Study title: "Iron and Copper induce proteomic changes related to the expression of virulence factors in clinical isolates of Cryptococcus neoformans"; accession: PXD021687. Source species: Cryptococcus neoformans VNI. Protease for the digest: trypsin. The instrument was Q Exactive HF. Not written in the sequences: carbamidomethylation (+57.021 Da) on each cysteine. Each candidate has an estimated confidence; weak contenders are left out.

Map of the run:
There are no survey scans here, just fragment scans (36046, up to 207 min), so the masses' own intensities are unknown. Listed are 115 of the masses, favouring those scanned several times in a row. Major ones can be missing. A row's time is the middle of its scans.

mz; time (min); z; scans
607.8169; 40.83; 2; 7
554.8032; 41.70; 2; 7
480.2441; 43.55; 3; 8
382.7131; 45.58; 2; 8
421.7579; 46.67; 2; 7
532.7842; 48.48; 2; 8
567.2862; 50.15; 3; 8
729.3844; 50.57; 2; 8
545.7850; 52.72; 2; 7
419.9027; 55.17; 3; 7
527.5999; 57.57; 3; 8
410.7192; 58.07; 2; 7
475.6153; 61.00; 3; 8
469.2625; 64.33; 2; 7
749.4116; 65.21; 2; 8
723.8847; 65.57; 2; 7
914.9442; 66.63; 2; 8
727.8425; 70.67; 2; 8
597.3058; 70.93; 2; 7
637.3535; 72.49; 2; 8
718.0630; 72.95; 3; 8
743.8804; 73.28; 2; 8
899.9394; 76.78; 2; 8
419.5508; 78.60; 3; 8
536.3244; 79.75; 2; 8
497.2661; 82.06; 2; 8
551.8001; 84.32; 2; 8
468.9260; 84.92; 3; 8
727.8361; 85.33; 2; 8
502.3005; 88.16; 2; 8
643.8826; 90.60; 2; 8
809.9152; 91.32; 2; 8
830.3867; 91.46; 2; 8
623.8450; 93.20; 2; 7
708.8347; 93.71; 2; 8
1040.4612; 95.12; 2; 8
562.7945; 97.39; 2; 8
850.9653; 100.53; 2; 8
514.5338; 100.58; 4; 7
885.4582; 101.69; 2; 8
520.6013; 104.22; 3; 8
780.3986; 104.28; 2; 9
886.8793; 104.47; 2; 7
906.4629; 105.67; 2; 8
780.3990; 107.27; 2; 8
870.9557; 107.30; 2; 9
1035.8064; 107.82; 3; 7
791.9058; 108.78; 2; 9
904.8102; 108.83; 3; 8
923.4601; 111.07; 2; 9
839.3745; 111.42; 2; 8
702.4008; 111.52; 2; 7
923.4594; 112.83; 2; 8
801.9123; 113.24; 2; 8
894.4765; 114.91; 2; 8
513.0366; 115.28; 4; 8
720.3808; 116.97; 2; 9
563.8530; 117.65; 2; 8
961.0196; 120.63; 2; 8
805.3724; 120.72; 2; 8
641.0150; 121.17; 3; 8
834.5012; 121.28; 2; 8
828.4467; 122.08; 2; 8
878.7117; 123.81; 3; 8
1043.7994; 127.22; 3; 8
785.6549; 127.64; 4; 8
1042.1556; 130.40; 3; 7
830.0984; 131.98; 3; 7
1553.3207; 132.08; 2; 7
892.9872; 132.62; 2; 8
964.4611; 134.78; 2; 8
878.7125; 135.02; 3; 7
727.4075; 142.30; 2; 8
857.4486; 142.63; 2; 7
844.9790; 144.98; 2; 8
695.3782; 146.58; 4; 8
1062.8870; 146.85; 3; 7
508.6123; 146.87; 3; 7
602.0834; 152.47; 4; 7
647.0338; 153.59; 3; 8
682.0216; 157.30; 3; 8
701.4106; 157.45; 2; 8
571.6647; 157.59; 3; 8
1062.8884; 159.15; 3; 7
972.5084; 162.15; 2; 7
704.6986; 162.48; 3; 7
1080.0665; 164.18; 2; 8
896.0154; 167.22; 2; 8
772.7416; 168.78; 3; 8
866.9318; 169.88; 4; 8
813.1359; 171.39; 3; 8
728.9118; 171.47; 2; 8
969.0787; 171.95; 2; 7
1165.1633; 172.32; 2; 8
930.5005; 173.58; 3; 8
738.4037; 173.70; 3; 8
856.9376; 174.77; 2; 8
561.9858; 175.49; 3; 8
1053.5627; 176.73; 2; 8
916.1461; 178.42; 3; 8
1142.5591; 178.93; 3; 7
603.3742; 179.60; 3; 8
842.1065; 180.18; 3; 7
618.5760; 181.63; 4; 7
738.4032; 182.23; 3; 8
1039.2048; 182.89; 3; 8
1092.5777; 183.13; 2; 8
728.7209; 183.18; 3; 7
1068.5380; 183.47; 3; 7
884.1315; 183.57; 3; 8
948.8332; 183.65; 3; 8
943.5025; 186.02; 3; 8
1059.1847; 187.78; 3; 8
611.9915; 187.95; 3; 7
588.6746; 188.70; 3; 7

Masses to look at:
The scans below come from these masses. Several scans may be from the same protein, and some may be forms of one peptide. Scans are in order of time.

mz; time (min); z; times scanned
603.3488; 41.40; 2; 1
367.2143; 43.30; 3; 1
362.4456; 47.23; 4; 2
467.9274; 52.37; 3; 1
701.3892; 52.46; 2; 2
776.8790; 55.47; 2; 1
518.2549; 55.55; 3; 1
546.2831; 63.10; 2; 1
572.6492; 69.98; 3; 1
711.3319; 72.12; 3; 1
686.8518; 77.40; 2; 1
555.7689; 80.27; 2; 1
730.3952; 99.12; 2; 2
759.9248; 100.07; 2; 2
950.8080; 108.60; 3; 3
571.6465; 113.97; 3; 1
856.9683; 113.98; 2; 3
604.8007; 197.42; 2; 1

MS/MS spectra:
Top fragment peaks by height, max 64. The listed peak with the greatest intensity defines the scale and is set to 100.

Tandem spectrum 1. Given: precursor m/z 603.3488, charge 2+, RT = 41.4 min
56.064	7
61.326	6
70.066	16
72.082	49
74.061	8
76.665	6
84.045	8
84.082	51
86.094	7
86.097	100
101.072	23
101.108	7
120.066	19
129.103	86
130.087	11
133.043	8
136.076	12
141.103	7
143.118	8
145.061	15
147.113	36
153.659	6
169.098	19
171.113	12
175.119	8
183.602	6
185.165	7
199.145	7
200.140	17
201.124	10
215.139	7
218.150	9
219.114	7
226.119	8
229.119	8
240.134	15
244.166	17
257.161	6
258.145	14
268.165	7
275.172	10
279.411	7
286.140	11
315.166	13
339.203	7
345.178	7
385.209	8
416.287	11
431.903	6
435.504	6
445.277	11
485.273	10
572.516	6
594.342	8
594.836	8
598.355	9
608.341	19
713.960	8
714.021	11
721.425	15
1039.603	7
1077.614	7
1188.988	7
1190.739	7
Matched peaks: 72.082 is imm(V), 84.045 is imm(Q-NH3), 84.082 is imm(K-NH3), 86.097 is imm(L/I), 101.072 is imm(Q), 101.108 is a(1)+, 129.103 is y(1)-H2O+, 130.087 is y(1)-NH3+, 136.076 is imm(Y), 147.113 is y(1)+, 200.140 is b(2)+, 257.161 is y(2)-H2O+, 258.145 is y(2)-NH3+, 275.172 is y(2)+, 286.140 is internal-DAV, 315.166 is b(3)+, 445.277 is y(4)+, 485.273 is b(5)+, 594.342 is parent-H2O++, 594.836 is parent-NH3++, 598.355 is b(6)+, 608.341 is y(5)+, 721.425 is y(6)+
Likeliest peptide: KADAVIYGIQK
Est. probability: 99%

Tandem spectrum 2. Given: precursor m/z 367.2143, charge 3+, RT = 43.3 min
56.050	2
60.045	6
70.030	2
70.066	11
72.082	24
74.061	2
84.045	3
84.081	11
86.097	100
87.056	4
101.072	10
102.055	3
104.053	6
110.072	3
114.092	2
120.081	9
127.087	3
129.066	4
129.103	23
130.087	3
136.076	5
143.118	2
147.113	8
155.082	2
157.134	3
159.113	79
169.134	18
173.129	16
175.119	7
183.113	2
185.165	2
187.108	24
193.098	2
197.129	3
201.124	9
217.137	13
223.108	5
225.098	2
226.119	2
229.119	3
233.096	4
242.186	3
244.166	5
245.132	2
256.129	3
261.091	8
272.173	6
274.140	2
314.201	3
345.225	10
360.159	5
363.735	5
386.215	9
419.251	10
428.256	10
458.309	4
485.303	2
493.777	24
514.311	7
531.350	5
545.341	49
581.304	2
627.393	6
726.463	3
Matched peaks: 70.066 is imm(P), 72.082 is imm(V), 84.045 is imm(E-H2O), 84.081 is imm(K-NH3), 86.097 is imm(L/I), 87.056 is imm(N), 102.055 is imm(E), 104.053 is imm(M), 175.119 is y(1)+, 217.137 is a(2)+, 245.132 is b(2)+, 272.173 is y(2)+, 314.201 is y(5)++, 360.159 is internal-MEV, 363.735 is y(6)++, 386.215 is y(3)+, 419.251 is y(7)-H2O++, 428.256 is y(7)++, 493.777 is y(8)++, 514.311 is y(4)+, 627.393 is y(5)+, 726.463 is y(6)+
Likeliest peptide: LMEVLKNPR
Est. probability: 99%
Probably mixed in: SVSLGIR (2+), giving 187.108 is b(2)+, 274.140 is b(3)+, 345.225 is y(3)+, 458.309 is y(4)+, 545.341 is y(5)+

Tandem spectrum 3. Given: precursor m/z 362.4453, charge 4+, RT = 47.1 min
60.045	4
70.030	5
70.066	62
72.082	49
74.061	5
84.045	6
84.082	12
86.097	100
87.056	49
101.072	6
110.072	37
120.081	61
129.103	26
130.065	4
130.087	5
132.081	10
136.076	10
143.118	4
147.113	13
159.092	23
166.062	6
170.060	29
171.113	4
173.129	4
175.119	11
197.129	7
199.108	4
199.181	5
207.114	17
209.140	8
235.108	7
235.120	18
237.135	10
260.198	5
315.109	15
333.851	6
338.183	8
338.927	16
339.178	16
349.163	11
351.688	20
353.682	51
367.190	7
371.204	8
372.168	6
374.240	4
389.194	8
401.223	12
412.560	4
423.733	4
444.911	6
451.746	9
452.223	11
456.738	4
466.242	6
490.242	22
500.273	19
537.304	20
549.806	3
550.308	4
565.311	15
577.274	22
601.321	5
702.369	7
Matched peaks: 70.066 is imm(P), 72.082 is imm(V), 74.061 is imm(T), 86.097 is imm(L/I), 87.056 is a(1)+, 110.072 is imm(H), 136.076 is imm(Y), 171.113 is internal-PT-CO, 175.119 is y(1)+, 197.129 is internal-VP, 199.108 is internal-PT, 209.140 is internal-HV-CO, 235.120 is internal-PH, 237.135 is internal-HV, 333.851 is y(8)+++, 338.183 is y(2)+, 349.163 is b(3)+, 351.688 is y(5)++, 401.223 is y(6)++, 412.560 is y(10)+++, 444.911 is y(11)+++, 451.746 is y(7)++, 452.223 is y(3)+, 500.273 is y(8)++, 549.806 is y(9)++, 550.308 is y(9)++ iso1, 565.311 is y(4)+, 702.369 is y(5)+
Likeliest peptide: NPHVPTVHLNYR
Est. probability: 99%

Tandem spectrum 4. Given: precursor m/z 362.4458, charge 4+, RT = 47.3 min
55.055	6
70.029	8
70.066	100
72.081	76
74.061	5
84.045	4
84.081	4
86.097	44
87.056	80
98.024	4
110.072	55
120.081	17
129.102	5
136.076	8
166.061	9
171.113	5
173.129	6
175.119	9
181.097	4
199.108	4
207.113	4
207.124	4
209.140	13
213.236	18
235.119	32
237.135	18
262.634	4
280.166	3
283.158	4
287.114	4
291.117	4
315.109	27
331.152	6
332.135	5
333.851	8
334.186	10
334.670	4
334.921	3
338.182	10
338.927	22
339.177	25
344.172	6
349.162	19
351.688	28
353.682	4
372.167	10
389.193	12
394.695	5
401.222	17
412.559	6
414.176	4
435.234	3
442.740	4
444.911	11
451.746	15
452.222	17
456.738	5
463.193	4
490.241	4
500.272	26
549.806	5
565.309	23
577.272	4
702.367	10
Same precursor as scan 3 and at about the same time. Recurring here: that scan's y(5)++, y(6)++, y(7)++, y(8)++, y(8)+++, y(9)++, y(10)+++ and y(11)+++.
Matched peaks: 70.066 is imm(P), 72.081 is imm(V), 74.061 is imm(T), 86.097 is imm(L/I), 87.056 is a(1)+, 110.072 is imm(H), 136.076 is imm(Y), 171.113 is internal-PT-CO, 175.119 is y(1)+, 181.097 is internal-PT-H2O, 199.108 is internal-PT, 207.124 is internal-PH-CO, 209.140 is internal-HV-CO, 235.119 is internal-PH, 237.135 is internal-HV, 283.158 is y(4)++, 331.152 is b(3)-H2O+, 332.135 is b(3)-NH3+, 333.851 is y(8)+++, 334.186 is internal-PHV, 338.182 is y(2)+, 349.162 is b(3)+, 351.688 is y(5)++, 401.222 is y(6)++, 412.559 is y(10)+++, 435.234 is internal-HVPT, 442.740 is y(7)-H2O++, 444.911 is y(11)+++, 451.746 is y(7)++, 452.222 is y(3)+, 500.272 is y(8)++, 549.806 is y(9)++, 565.309 is y(4)+, 702.367 is y(5)+
Likeliest peptide: NPHVPTVHLNYR
Est. probability: 99%

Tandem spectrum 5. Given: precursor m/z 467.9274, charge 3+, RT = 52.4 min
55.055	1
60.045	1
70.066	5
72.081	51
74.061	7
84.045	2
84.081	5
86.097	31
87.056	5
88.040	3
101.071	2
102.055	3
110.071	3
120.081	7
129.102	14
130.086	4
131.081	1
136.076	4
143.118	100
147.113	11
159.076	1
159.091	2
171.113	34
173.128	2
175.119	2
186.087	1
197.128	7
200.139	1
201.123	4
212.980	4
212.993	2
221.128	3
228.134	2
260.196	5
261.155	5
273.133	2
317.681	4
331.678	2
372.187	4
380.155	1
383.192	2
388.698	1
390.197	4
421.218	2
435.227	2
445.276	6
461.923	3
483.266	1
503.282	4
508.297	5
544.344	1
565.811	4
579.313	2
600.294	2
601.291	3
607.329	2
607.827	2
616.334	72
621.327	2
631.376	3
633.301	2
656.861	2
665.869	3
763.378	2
Matched peaks: 60.045 is imm(S), 72.081 is imm(V), 74.061 is y(1)++, 84.045 is imm(Q-NH3), 84.081 is imm(K-NH3), 86.097 is imm(L/I), 88.040 is imm(D), 101.071 is imm(Q), 129.102 is y(1)-H2O+, 130.086 is y(1)-NH3+, 143.118 is a(2)+, 147.113 is y(1)+, 171.113 is b(2)+, 173.128 is internal-VT-CO, 186.087 is internal-GQ, 201.123 is internal-VT, 260.196 is y(2)+, 372.187 is internal-SVGQ, 445.276 is y(4)+, 461.923 is parent-H2O+++, 508.297 is y(9)++, 544.344 is y(5)+, 565.811 is y(10)++, 607.329 is y(11)-H2O++, 607.827 is y(11)-NH3++, 616.334 is y(11)++, 631.376 is y(6)+, 656.861 is y(12)-H2O++, 665.869 is y(12)++
Likeliest peptide: AVTDRIDSVGQLK
Est. probability: 99%

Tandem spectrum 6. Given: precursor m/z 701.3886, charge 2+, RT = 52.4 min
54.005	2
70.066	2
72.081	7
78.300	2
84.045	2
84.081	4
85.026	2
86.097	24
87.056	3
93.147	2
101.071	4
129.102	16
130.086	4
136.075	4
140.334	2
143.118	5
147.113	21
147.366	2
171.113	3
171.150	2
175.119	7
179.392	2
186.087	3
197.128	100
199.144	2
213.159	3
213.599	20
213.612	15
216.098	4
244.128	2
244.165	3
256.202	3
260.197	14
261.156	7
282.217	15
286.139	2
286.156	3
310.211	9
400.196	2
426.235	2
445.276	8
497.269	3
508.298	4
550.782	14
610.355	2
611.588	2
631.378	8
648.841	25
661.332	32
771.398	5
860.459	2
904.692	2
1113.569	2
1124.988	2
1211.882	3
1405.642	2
The same neutral mass as scan 5, at another charge and at about the same time. Shared peaks include scan 5's b(2)+, y(1)+, y(2)+, y(4)+, y(6)+ and y(9)++.
Matched peaks: 72.081 is imm(V), 84.045 is imm(Q-NH3), 84.081 is imm(K-NH3), 86.097 is imm(L/I), 101.071 is imm(Q), 129.102 is y(1)-H2O+, 130.086 is y(1)-NH3+, 143.118 is a(2)+, 147.113 is y(1)+, 171.113 is b(2)+, 244.128 is internal-SVG, 244.165 is a(3)+, 260.197 is y(2)+, 445.276 is y(4)+, 508.298 is y(9)++, 631.378 is y(6)+, 771.398 is b(7)+
Likeliest peptide: AVTDRIDSVGQLK
Est. probability: 99%

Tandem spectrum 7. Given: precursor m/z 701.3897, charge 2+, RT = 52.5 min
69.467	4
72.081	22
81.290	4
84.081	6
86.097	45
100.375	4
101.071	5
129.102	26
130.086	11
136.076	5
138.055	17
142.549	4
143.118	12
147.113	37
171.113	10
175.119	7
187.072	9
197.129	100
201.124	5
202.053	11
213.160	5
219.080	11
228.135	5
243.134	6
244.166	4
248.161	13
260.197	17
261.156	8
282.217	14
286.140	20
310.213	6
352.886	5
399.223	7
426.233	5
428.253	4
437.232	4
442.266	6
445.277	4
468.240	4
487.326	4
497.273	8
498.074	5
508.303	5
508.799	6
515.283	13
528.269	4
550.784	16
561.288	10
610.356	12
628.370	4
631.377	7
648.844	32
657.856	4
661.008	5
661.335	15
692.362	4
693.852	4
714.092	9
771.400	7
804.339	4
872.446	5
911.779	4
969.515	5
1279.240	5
Same precursor as scan 6 and at about the same time. The peaks in common include that scan's b(2)+, b(7)+, y(1)+, y(2)+, y(4)+, y(6)+ and y(9)++.
Matched peaks: 72.081 is imm(V), 84.081 is imm(K-NH3), 86.097 is imm(L/I), 101.071 is imm(Q), 129.102 is y(1)-H2O+, 130.086 is y(1)-NH3+, 143.118 is a(2)+, 147.113 is y(1)+, 171.113 is b(2)+, 244.166 is a(3)+, 260.197 is y(2)+, 428.253 is y(4)-NH3+, 445.277 is y(4)+, 508.303 is y(9)++, 631.377 is y(6)+, 771.400 is b(7)+
Likeliest peptide: AVTDRIDSVGQLK
Est. probability: 99%

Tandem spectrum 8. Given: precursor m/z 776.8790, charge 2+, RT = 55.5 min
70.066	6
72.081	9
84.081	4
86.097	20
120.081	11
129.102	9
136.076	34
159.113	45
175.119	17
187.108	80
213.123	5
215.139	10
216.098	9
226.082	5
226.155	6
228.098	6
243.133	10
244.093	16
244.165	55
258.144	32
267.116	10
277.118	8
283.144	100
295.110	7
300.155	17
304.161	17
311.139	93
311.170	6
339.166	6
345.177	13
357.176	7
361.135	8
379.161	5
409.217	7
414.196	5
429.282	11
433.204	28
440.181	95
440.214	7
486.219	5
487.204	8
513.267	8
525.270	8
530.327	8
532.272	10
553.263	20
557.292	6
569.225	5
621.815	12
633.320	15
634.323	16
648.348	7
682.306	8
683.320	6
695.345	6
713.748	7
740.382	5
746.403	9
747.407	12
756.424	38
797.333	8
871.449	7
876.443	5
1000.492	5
Matched peaks: 70.066 is imm(P), 84.081 is imm(K-NH3), 86.097 is imm(L/I), 120.081 is imm(F), 129.102 is y(1)-H2O+, 136.076 is imm(Y), 215.139 is internal-EI-CO, 226.155 is y(2)-H2O+, 243.133 is internal-EI, 244.165 is y(2)+, 277.118 is internal-FE, 283.144 is a(2)+, 311.139 is b(2)+, 429.282 is y(4)+, 440.181 is b(3)+, 487.204 is internal-EIED, 513.267 is internal-PETGK, 525.270 is a(4)+, 530.327 is y(5)+, 553.263 is b(4)+, 557.292 is y(10)++, 621.815 is y(11)++, 682.306 is b(5)+, 695.345 is y(12)++, 756.424 is y(7)+, 797.333 is b(6)+, 871.449 is y(8)+, 1000.492 is y(9)+
Likeliest peptide: YFEIEDPETGKPK
Est. probability: 99%
Probably mixed in: SVASSDQELTVEER (2+), giving 175.119 is y(1)+, 187.108 is b(2)+, 258.144 is b(3)+, 304.161 is y(2)+, 345.177 is b(4)+, 433.204 is y(3)+, 532.272 is y(4)+, 633.320 is y(5)+, 746.403 is y(6)+

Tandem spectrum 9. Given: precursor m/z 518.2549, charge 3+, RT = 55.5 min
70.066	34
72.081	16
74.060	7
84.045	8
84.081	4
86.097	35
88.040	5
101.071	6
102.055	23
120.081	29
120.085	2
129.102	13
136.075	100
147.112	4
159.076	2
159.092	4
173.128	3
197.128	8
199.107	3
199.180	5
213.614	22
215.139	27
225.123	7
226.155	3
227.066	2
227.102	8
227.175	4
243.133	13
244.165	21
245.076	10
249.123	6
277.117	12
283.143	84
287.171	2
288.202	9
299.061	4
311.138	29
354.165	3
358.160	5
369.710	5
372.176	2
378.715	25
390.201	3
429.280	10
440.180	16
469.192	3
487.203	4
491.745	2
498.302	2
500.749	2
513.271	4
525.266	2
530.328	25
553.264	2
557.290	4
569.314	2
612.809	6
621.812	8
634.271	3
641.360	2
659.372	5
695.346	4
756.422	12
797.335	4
The same neutral mass as scan 8, at another charge and at about the same time. The peaks in common include scan 8's b(6)+, y(2)+, y(4)+, y(5)+, y(7)+, y(10)++, y(11)++ and y(12)++.
Matched peaks: 70.066 is imm(P), 74.060 is y(1)++, 84.045 is imm(E-H2O), 84.081 is imm(K-NH3), 86.097 is imm(L/I), 88.040 is imm(D), 102.055 is imm(E), 120.081 is imm(F), 129.102 is y(1)-H2O+, 136.075 is imm(Y), 147.112 is y(1)+, 159.076 is internal-TG, 199.107 is internal-PE-CO, 215.139 is internal-EI-CO, 225.123 is internal-EI-H2O, 226.155 is y(2)-H2O+, 227.066 is internal-ED-H2O, 227.102 is internal-PE, 243.133 is internal-EI, 244.165 is y(2)+, 245.076 is internal-ED, 249.123 is internal-FE-CO, 277.117 is internal-FE, 283.143 is a(2)+, 287.171 is internal-TGK, 311.138 is b(2)+, 354.165 is internal-EIE-H2O, 358.160 is internal-IED, 369.710 is y(7)-H2O++, 372.176 is internal-EIE, 378.715 is y(7)++, 390.201 is internal-FEI, 429.280 is y(4)+, 440.180 is b(3)+, 487.203 is internal-EIED, 491.745 is y(9)-H2O++, 500.749 is y(9)++, 525.266 is a(4)+, 530.328 is y(5)+, 553.264 is b(4)+, 557.290 is y(10)++, 612.809 is y(11)-H2O++, 621.812 is y(11)++, 641.360 is y(6)-H2O+, 659.372 is y(6)+, 695.346 is y(12)++, 756.422 is y(7)+, 797.335 is b(6)+
Likeliest peptide: YFEIEDPETGKPK
Est. probability: 99%

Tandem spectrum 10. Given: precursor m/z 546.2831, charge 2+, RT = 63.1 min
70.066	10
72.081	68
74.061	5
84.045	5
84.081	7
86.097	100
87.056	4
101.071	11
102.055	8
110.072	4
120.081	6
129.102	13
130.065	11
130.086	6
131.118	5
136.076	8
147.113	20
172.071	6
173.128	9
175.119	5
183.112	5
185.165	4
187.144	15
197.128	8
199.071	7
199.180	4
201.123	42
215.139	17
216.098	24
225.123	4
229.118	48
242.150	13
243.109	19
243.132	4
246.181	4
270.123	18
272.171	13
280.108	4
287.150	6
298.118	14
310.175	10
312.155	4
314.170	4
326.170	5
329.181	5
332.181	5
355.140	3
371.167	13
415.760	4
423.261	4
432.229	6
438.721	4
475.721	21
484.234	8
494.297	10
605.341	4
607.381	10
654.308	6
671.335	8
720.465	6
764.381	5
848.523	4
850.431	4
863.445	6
Matched peaks: 72.081 is imm(V), 84.045 is imm(E-H2O), 84.081 is imm(K-NH3), 86.097 is imm(L/I), 87.056 is imm(N), 102.055 is imm(E), 129.102 is y(1)-H2O+, 130.086 is y(1)-NH3+, 147.113 is y(1)+, 201.123 is a(2)+, 229.118 is b(2)+, 246.181 is y(2)+, 310.175 is b(3)-H2O+, 432.229 is y(7)++, 764.381 is y(6)+, 863.445 is y(7)+
Likeliest peptide: VEVCNMLVK
Est. probability: 98%

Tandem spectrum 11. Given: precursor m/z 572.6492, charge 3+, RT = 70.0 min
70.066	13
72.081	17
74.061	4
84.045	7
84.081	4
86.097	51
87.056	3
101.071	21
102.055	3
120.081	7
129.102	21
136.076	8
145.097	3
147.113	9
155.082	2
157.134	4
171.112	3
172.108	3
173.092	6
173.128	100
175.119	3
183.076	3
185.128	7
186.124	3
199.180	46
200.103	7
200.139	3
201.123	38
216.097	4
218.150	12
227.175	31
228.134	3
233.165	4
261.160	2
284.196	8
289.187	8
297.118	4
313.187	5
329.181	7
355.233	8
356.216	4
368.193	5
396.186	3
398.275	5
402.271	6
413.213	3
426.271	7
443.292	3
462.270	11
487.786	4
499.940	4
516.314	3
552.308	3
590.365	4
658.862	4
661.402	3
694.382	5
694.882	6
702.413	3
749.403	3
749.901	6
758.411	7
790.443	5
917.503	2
Matched peaks: 70.066 is imm(P), 72.081 is imm(V), 74.061 is y(1)++, 84.045 is imm(E-H2O), 84.081 is imm(K-NH3), 86.097 is imm(L/I), 87.056 is imm(N), 101.071 is imm(Q), 102.055 is imm(E), 120.081 is imm(F), 129.102 is y(1)-H2O+, 147.113 is y(1)+, 157.134 is internal-LA-CO, 172.108 is internal-QA-CO, 173.128 is a(2)+, 185.128 is internal-LA, 200.103 is internal-QA, 200.139 is internal-AK, 201.123 is b(2)+, 228.134 is internal-VQ, 329.181 is b(3)+, 413.213 is internal-VQAN, 462.270 is y(4)+, 487.786 is y(9)++, 552.308 is y(10)++, 590.365 is y(5)+, 658.862 is y(12)++, 661.402 is y(6)+, 694.382 is y(13)++, 694.882 is y(13)++ iso1, 749.403 is y(14)-H2O++, 749.901 is y(14)-NH3++, 758.411 is y(14)++
Likeliest peptide: TVQANVEAELAKPAFK
Est. probability: 95%

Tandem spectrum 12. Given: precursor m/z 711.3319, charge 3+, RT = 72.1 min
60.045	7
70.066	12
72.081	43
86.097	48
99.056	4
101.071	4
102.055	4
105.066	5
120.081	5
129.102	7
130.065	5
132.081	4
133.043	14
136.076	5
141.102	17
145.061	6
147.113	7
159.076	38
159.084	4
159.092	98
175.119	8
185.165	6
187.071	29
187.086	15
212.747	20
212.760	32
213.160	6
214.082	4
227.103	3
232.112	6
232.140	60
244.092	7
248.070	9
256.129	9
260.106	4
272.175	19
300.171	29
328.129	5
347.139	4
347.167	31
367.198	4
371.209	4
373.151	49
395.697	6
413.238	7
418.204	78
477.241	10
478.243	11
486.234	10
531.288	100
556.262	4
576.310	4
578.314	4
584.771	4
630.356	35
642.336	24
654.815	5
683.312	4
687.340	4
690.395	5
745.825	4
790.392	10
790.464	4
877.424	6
Matched peaks: 60.045 is imm(S), 70.066 is imm(P), 72.081 is imm(V), 86.097 is imm(L/I), 102.055 is imm(E), 133.043 is imm(C(cam)), 145.061 is internal-GS, 159.076 is a(2)+, 159.092 is imm(W), 175.119 is y(1)+, 185.165 is internal-VL-CO, 187.071 is b(2)+, 213.160 is internal-VL, 227.103 is internal-PE, 232.112 is internal-CV-CO, 232.140 is y(2)+, 244.092 is internal-EGG, 248.070 is internal-SC, 260.106 is internal-CV, 272.175 is internal-WI-CO, 300.171 is internal-WI, 347.139 is internal-SCV, 347.167 is y(3)+, 371.209 is internal-AWI, 373.151 is b(3)+, 395.697 is y(7)++, 418.204 is y(4)+, 486.234 is b(4)+, 531.288 is y(5)+, 556.262 is b(10)++, 584.771 is b(11)++, 630.356 is y(6)+, 642.336 is b(5)+, 745.825 is y(15)++, 790.392 is y(7)+, 877.424 is y(8)+
Likeliest peptide: DAWIRPEGGEGSSCVLADGR
Est. probability: 99%

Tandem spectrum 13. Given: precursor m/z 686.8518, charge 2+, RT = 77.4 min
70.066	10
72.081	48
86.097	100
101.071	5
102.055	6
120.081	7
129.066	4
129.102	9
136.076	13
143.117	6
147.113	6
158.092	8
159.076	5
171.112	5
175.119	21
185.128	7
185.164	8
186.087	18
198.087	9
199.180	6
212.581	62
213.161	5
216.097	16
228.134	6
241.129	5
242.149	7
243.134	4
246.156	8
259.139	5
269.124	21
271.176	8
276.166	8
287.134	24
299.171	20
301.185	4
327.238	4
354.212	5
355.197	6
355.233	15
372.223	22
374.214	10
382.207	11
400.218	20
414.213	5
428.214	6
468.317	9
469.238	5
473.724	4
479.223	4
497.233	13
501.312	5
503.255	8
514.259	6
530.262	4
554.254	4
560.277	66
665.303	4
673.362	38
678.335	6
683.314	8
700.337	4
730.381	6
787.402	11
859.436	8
Matched peaks: 86.097 is imm(L/I), 101.071 is a(2)+, 102.055 is imm(E), 129.066 is b(2)+, 143.117 is internal-IG-CO, 158.092 is y(1)-NH3+, 159.076 is internal-SA, 171.112 is internal-IG, 175.119 is y(1)+, 185.128 is internal-AL, 198.087 is b(3)-H2O+, 216.097 is b(3)+, 228.134 is internal-LN, 246.156 is y(2)+, 259.139 is a(4)+, 269.124 is b(4)-H2O+, 287.134 is b(4)+, 299.171 is internal-ALN, 372.223 is a(5)+, 374.214 is y(3)+, 382.207 is b(5)-H2O+, 400.218 is b(5)+, 414.213 is internal-LNW, 428.214 is internal-IGEQ, 497.233 is b(6)-NH3+, 503.255 is y(4)+, 514.259 is b(6)+, 560.277 is y(5)+, 673.362 is y(6)+, 678.335 is parent-NH3++, 683.314 is b(7)-NH3+, 700.337 is b(7)+, 859.436 is y(7)+
Likeliest peptide: AGSALNWIGEQAR
Est. probability: 99%

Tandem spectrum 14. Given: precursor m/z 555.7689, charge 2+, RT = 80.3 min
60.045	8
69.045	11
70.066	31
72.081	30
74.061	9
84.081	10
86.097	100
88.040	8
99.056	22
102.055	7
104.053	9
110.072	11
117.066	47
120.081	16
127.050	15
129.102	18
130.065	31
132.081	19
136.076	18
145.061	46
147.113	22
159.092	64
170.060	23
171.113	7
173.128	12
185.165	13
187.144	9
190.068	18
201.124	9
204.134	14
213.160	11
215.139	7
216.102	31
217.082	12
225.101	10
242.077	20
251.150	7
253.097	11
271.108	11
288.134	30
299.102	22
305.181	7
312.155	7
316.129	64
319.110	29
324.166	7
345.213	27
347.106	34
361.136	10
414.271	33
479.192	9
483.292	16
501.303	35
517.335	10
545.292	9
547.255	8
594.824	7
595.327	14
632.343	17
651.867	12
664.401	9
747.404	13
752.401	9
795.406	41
Matched peaks: 60.045 is imm(S), 70.066 is imm(P), 84.081 is imm(K-NH3), 86.097 is imm(L/I), 102.055 is imm(E), 104.053 is imm(M), 129.102 is y(1)-H2O+, 136.076 is imm(Y), 147.113 is y(1)+, 159.092 is imm(W), 171.113 is internal-LG, 204.134 is y(2)+, 288.134 is a(2)+, 316.129 is b(2)+, 414.271 is y(4)+, 479.192 is b(3)+, 483.292 is y(5)-H2O+, 501.303 is y(5)+, 547.255 is parent-NH3++, 632.343 is y(6)+, 795.406 is y(7)+
Likeliest peptide: WEYMSPLGK
Est. probability: 99%

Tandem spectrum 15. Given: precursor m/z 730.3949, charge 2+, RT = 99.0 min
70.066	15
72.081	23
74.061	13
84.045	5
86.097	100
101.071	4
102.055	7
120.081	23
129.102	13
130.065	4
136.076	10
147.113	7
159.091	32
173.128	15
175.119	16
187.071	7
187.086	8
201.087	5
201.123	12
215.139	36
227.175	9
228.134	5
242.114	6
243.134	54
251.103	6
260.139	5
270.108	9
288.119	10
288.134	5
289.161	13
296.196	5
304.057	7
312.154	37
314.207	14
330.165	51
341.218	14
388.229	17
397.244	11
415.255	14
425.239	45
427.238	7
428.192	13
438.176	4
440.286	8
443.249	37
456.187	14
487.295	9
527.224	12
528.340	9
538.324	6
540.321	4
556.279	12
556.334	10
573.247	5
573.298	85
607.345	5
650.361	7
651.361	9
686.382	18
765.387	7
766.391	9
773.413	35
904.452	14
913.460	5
Matched peaks: 70.066 is imm(P), 74.061 is imm(T), 84.045 is imm(E-H2O), 86.097 is imm(L/I), 102.055 is imm(E), 173.128 is internal-SI-CO, 175.119 is y(1)+, 201.123 is internal-SI, 215.139 is a(2)+, 227.175 is internal-IL, 243.134 is b(2)+, 296.196 is internal-SIL-H2O, 312.154 is b(3)-H2O+, 314.207 is internal-SIL, 330.165 is b(3)+, 415.255 is a(4)+, 425.239 is b(4)-H2O+, 443.249 is b(4)+, 528.340 is a(5)+, 538.324 is b(5)-H2O+, 556.334 is b(5)+, 573.298 is y(5)+, 686.382 is y(6)+, 773.413 is y(7)+, 904.452 is y(8)+
Likeliest peptide: IESILMSLPETAR
Est. probability: 99%
Probably mixed in: EGTWAFDYVVNR (2+), giving 187.071 is b(2)+, 288.119 is b(3)+, 289.161 is y(2)+, 388.229 is y(3)+, 487.295 is y(4)+, 650.361 is y(5)+, 765.387 is y(6)+

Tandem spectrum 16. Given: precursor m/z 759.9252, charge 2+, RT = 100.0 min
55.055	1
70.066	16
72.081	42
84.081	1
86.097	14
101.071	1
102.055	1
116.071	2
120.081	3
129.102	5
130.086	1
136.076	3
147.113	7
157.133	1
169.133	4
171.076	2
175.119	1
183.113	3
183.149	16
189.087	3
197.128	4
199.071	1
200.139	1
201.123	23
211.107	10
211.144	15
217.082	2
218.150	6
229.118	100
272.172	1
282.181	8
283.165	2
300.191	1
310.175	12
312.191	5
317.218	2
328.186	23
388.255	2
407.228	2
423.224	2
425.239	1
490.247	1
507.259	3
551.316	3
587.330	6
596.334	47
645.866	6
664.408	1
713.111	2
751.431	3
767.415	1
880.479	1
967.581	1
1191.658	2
Matched peaks: 70.066 is imm(P), 72.081 is imm(V), 84.081 is imm(K-NH3), 86.097 is imm(L/I), 102.055 is a(1)+, 129.102 is y(1)-H2O+, 130.086 is y(1)-NH3+, 136.076 is imm(Y), 147.113 is y(1)+, 169.133 is internal-VP-CO, 183.149 is internal-PL-CO, 189.087 is internal-ES-CO, 197.128 is internal-VP, 199.071 is internal-ES-H2O, 200.139 is y(2)-H2O+, 201.123 is a(2)+, 211.107 is b(2)-H2O+, 211.144 is internal-PL, 217.082 is internal-ES, 218.150 is y(2)+, 229.118 is b(2)+, 300.191 is a(3)+, 310.175 is b(3)-H2O+, 312.191 is internal-PLT, 317.218 is y(3)+, 328.186 is b(3)+, 388.255 is y(4)+, 407.228 is b(4)-H2O+, 425.239 is b(4)+, 551.316 is y(5)+, 587.330 is y(11)-H2O++, 596.334 is y(11)++, 645.866 is y(12)++, 664.408 is y(6)+, 751.431 is y(7)+, 880.479 is y(8)+, 1191.658 is y(11)+
Likeliest peptide: EVVPLTESLYAVAK
Est. probability: 99%

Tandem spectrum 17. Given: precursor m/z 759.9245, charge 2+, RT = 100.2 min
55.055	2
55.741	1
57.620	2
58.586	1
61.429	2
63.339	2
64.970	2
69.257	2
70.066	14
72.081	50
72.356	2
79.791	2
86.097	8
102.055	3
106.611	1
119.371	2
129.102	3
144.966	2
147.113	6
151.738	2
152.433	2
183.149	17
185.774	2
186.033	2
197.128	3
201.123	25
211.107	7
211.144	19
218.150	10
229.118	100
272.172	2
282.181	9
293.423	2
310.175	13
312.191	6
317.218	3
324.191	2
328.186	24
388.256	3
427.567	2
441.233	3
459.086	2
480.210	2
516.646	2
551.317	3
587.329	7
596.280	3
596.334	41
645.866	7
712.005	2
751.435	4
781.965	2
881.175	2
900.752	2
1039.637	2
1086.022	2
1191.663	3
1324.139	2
The same precursor as scan 16 and at about the same time. The peaks in common include that scan's y(2)+, y(3)+, y(4)+, y(5)+, y(7)+, y(11)+, y(11)++ and y(12)++.
Matched peaks: 70.066 is imm(P), 72.081 is imm(V), 86.097 is imm(L/I), 102.055 is a(1)+, 129.102 is y(1)-H2O+, 147.113 is y(1)+, 183.149 is internal-PL-CO, 197.128 is internal-VP, 201.123 is a(2)+, 211.107 is b(2)-H2O+, 211.144 is internal-PL, 218.150 is y(2)+, 229.118 is b(2)+, 310.175 is b(3)-H2O+, 312.191 is internal-PLT, 317.218 is y(3)+, 328.186 is b(3)+, 388.256 is y(4)+, 441.233 is internal-PLTE, 551.317 is y(5)+, 587.329 is y(11)-H2O++, 596.334 is y(11)++, 645.866 is y(12)++, 751.435 is y(7)+, 1191.663 is y(11)+
Likeliest peptide: EVVPLTESLYAVAK
Est. probability: 99%

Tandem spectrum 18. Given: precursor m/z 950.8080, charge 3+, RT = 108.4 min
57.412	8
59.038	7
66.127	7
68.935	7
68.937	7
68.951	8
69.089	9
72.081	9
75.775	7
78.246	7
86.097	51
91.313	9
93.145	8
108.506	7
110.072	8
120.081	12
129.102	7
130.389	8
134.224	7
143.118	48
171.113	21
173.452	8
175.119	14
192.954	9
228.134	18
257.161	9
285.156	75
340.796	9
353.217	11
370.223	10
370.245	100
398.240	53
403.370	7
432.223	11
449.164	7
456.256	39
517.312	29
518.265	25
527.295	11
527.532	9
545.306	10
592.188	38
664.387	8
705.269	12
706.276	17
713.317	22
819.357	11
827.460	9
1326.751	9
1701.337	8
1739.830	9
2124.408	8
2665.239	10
Matched peaks: 72.081 is imm(V), 86.097 is imm(L/I), 110.072 is imm(H), 120.081 is imm(F), 143.118 is a(2)+, 171.113 is b(2)+, 175.119 is y(1)+, 228.134 is b(3)+, 257.161 is a(4)+, 285.156 is b(4)+, 370.245 is a(5)+, 398.240 is b(5)+, 517.312 is a(6)+, 518.265 is y(10)++, 527.295 is b(6)-H2O+, 545.306 is b(6)+
Likeliest peptide: GIGGIFFDDLTTSSPVHAPPPGAPNTER
Est. probability: 90%

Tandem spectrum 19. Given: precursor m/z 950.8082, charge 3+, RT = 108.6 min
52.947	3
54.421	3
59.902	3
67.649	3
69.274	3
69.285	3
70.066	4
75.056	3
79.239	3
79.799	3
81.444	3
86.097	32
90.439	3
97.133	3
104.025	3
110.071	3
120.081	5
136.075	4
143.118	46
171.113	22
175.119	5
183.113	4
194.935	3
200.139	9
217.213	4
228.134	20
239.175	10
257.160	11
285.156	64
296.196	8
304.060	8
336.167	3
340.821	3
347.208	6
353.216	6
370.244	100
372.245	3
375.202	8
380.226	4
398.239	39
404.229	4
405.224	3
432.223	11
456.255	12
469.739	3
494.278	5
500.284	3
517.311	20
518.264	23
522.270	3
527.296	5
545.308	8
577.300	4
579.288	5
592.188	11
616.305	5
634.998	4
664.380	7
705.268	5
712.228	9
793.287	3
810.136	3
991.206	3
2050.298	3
The same precursor as scan 18 and at about the same time. The peaks in common include that scan's b(2)+, b(3)+, b(4)+, b(5)+, b(6)+, y(1)+ and y(10)++.
Matched peaks: 70.066 is imm(P), 86.097 is imm(L/I), 110.071 is imm(H), 120.081 is imm(F), 143.118 is a(2)+, 171.113 is b(2)+, 175.119 is y(1)+, 200.139 is a(3)+, 228.134 is b(3)+, 257.160 is a(4)+, 285.156 is b(4)+, 370.244 is a(5)+, 375.202 is internal-GGIF, 380.226 is b(5)-H2O+, 398.239 is b(5)+, 405.224 is internal-PVHA, 469.739 is y(9)++, 517.311 is a(6)+, 518.264 is y(10)++, 527.296 is b(6)-H2O+, 545.308 is b(6)+, 616.305 is y(5)+
Likeliest peptide: GIGGIFFDDLTTSSPVHAPPPGAPNTER
Est. probability: 90%

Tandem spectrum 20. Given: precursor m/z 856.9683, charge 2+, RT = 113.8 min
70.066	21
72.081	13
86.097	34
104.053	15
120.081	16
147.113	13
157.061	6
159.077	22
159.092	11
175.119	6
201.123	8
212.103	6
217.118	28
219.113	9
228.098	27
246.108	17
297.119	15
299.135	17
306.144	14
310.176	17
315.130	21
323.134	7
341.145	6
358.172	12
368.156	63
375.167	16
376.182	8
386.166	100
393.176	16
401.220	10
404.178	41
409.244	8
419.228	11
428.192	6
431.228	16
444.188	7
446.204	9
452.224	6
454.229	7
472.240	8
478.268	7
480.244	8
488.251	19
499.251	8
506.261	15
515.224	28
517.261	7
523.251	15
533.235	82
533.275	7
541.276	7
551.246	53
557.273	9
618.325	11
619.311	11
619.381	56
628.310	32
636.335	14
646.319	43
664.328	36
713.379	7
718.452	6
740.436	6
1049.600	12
Matched peaks: 70.066 is imm(P), 72.081 is imm(V), 86.097 is imm(L/I), 120.081 is imm(F), 147.113 is y(1)+, 159.077 is b(2)+, 219.113 is internal-AF, 228.098 is b(3)-H2O+, 246.108 is b(3)+, 306.144 is internal-SAF, 310.176 is y(2)+, 315.130 is b(4)-H2O+, 376.182 is a(5)+, 386.166 is b(5)-H2O+, 393.176 is internal-SSAF, 404.178 is b(5)+, 409.244 is y(3)+, 419.228 is internal-SAFL, 431.228 is internal-PAYV, 523.251 is a(6)+, 533.235 is b(6)-H2O+, 551.246 is b(6)+, 619.381 is y(5)+, 636.335 is a(7)+, 646.319 is b(7)-H2O+, 664.328 is b(7)+, 718.452 is y(6)+, 1049.600 is y(9)+
Likeliest peptide: SASSAFLPAYVPIVYK
Est. probability: 99%

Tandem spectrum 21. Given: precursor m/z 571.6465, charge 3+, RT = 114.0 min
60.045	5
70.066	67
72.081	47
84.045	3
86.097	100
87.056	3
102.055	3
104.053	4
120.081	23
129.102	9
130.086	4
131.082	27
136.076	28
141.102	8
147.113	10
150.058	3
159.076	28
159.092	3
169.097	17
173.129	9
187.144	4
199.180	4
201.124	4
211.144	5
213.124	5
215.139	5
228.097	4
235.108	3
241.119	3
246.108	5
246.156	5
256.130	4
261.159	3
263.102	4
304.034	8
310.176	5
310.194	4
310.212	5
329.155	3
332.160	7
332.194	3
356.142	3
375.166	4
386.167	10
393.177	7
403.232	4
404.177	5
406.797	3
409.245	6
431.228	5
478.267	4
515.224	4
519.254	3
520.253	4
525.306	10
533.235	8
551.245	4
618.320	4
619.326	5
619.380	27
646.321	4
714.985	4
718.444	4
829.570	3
The same neutral mass as scan 20, in a different charge state and at about the same time. Shared peaks include that scan's b(3)+, b(5)+, b(6)+, y(1)+, y(2)+, y(3)+, y(5)+ and y(6)+.
Matched peaks: 60.045 is a(1)+, 70.066 is imm(P), 72.081 is imm(V), 86.097 is imm(L/I), 120.081 is imm(F), 129.102 is y(1)-H2O+, 130.086 is y(1)-NH3+, 131.082 is a(2)+, 136.076 is imm(Y), 141.102 is internal-PA-CO, 147.113 is y(1)+, 159.076 is b(2)+, 169.097 is internal-PA, 211.144 is internal-LP, 228.097 is b(3)-H2O+, 235.108 is internal-AY, 246.108 is b(3)+, 261.159 is internal-FL, 310.176 is y(2)+, 310.194 is y(5)++, 310.212 is internal-VPI, 332.160 is internal-PAY, 332.194 is internal-AFL, 386.167 is b(5)-H2O+, 393.177 is internal-SSAF, 404.177 is b(5)+, 409.245 is y(3)+, 431.228 is internal-PAYV, 525.306 is y(9)++, 533.235 is b(6)-H2O+, 551.245 is b(6)+, 619.380 is y(5)+, 646.321 is b(7)-H2O+, 718.444 is y(6)+
Likeliest peptide: SASSAFLPAYVPIVYK
Est. probability: 99%

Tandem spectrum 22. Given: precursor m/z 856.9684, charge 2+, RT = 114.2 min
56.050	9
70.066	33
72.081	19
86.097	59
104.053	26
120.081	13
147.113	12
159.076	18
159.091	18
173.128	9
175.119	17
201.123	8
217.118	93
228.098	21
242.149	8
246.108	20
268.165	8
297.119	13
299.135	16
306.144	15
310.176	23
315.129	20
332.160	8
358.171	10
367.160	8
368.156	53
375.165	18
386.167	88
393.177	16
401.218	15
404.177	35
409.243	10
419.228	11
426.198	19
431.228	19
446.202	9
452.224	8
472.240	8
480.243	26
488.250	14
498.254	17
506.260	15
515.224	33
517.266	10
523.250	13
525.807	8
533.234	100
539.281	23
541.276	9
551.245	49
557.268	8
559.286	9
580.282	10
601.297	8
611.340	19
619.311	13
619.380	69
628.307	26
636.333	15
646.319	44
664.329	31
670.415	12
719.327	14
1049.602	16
Same precursor as scan 20 and at about the same time. Shared peaks include scan 20's b(5)+, b(6)+, b(7)+, y(1)+, y(2)+, y(3)+, y(5)+ and y(9)+.
Matched peaks: 70.066 is imm(P), 72.081 is imm(V), 86.097 is imm(L/I), 120.081 is imm(F), 147.113 is y(1)+, 159.076 is b(2)+, 228.098 is b(3)-H2O+, 246.108 is b(3)+, 306.144 is internal-SAF, 310.176 is y(2)+, 315.129 is b(4)-H2O+, 332.160 is internal-PAY, 386.167 is b(5)-H2O+, 393.177 is internal-SSAF, 404.177 is b(5)+, 409.243 is y(3)+, 419.228 is internal-SAFL, 431.228 is internal-PAYV, 523.250 is a(6)+, 533.234 is b(6)-H2O+, 551.245 is b(6)+, 619.380 is y(5)+, 636.333 is a(7)+, 646.319 is b(7)-H2O+, 664.329 is b(7)+, 1049.602 is y(9)+
Likeliest peptide: SASSAFLPAYVPIVYK
Est. probability: 99%

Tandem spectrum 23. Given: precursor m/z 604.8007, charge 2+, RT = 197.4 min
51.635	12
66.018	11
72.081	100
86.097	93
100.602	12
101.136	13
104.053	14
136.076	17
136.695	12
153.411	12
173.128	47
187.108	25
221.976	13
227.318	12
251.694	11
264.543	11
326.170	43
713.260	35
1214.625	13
Matched peaks: 72.081 is imm(V), 136.076 is imm(Y), 187.108 is b(2)+
Likeliest peptide: SVSAPYAEWAK
Est. probability: 60%
Alternatives: another sequence or form, probability 40%

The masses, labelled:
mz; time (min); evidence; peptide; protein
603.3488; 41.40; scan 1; KADAVIYGIQK; Transcription elongation factor SPT6 (J9VP49)
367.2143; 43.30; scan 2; LMEVLKNPR; coproporphyrinogen oxidase (J9VRX8)
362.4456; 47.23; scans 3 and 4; NPHVPTVHLNYR; coproporphyrinogen oxidase (J9VRX8)
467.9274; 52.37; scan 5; AVTDRIDSVGQLK; ATP synthase subunit 4 (J9VWJ8)
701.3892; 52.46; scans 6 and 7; AVTDRIDSVGQLK; ATP synthase subunit 4 (J9VWJ8)
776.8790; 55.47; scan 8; YFEIEDPETGKPK; coproporphyrinogen oxidase (J9VRX8)
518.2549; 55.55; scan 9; YFEIEDPETGKPK; coproporphyrinogen oxidase (J9VRX8)
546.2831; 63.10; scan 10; VEVCNMLVK; Transcription elongation factor SPT6 (J9VP49)
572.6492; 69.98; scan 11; TVQANVEAELAKPAFK; ATP synthase subunit 4 (J9VWJ8)
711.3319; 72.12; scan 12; DAWIRPEGGEGSSCVLADGR; coproporphyrinogen oxidase (J9VRX8)
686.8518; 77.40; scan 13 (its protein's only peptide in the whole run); AGSALNWIGEQAR; Aconitate hydratase, mitochondrial (J9VVZ8) (rests on one peptide)
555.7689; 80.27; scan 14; WEYMSPLGK; coproporphyrinogen oxidase (J9VRX8)
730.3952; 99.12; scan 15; IESILMSLPETAR; coproporphyrinogen oxidase (J9VRX8)
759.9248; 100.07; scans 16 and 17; EVVPLTESLYAVAK; ATP synthase subunit 4 (J9VWJ8)
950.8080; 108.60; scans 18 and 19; GIGGIFFDDLTTSSPVHAPPPGAPNTER; coproporphyrinogen oxidase (J9VRX8)
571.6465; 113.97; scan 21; SASSAFLPAYVPIVYK; coproporphyrinogen oxidase (J9VRX8)
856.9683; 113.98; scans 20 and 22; SASSAFLPAYVPIVYK; coproporphyrinogen oxidase (J9VRX8)
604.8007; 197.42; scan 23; SVSAPYAEWAK (uncertain); ATP synthase subunit 4 (J9VWJ8), if the peptide is right

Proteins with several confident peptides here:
- Scans 1 and 10: 2 peptides of Transcription elongation factor SPT6 (CNAG_03950, J9VP49). These scans cover residues 663-671 and 953-963 of its 1506 residues.
- Scans 2, 3, 4, 8, 9, 12, 14, 15, 18, 19, 20, 21 and 22: 8 peptides of coproporphyrinogen oxidase (CNAG_02460, J9VRX8). These scans cover residues 135-154, 207-231, 291-318, 331-346, 389-410 and 420-428 of its 431 residues.
- Scans 5, 6, 7, 11, 16 and 17: 3 peptides of ATP synthase subunit 4 (CNAG_01586, J9VWJ8). These scans cover residues 129-155 and 202-217 of its 237 residues. Scan 23 may belong here too.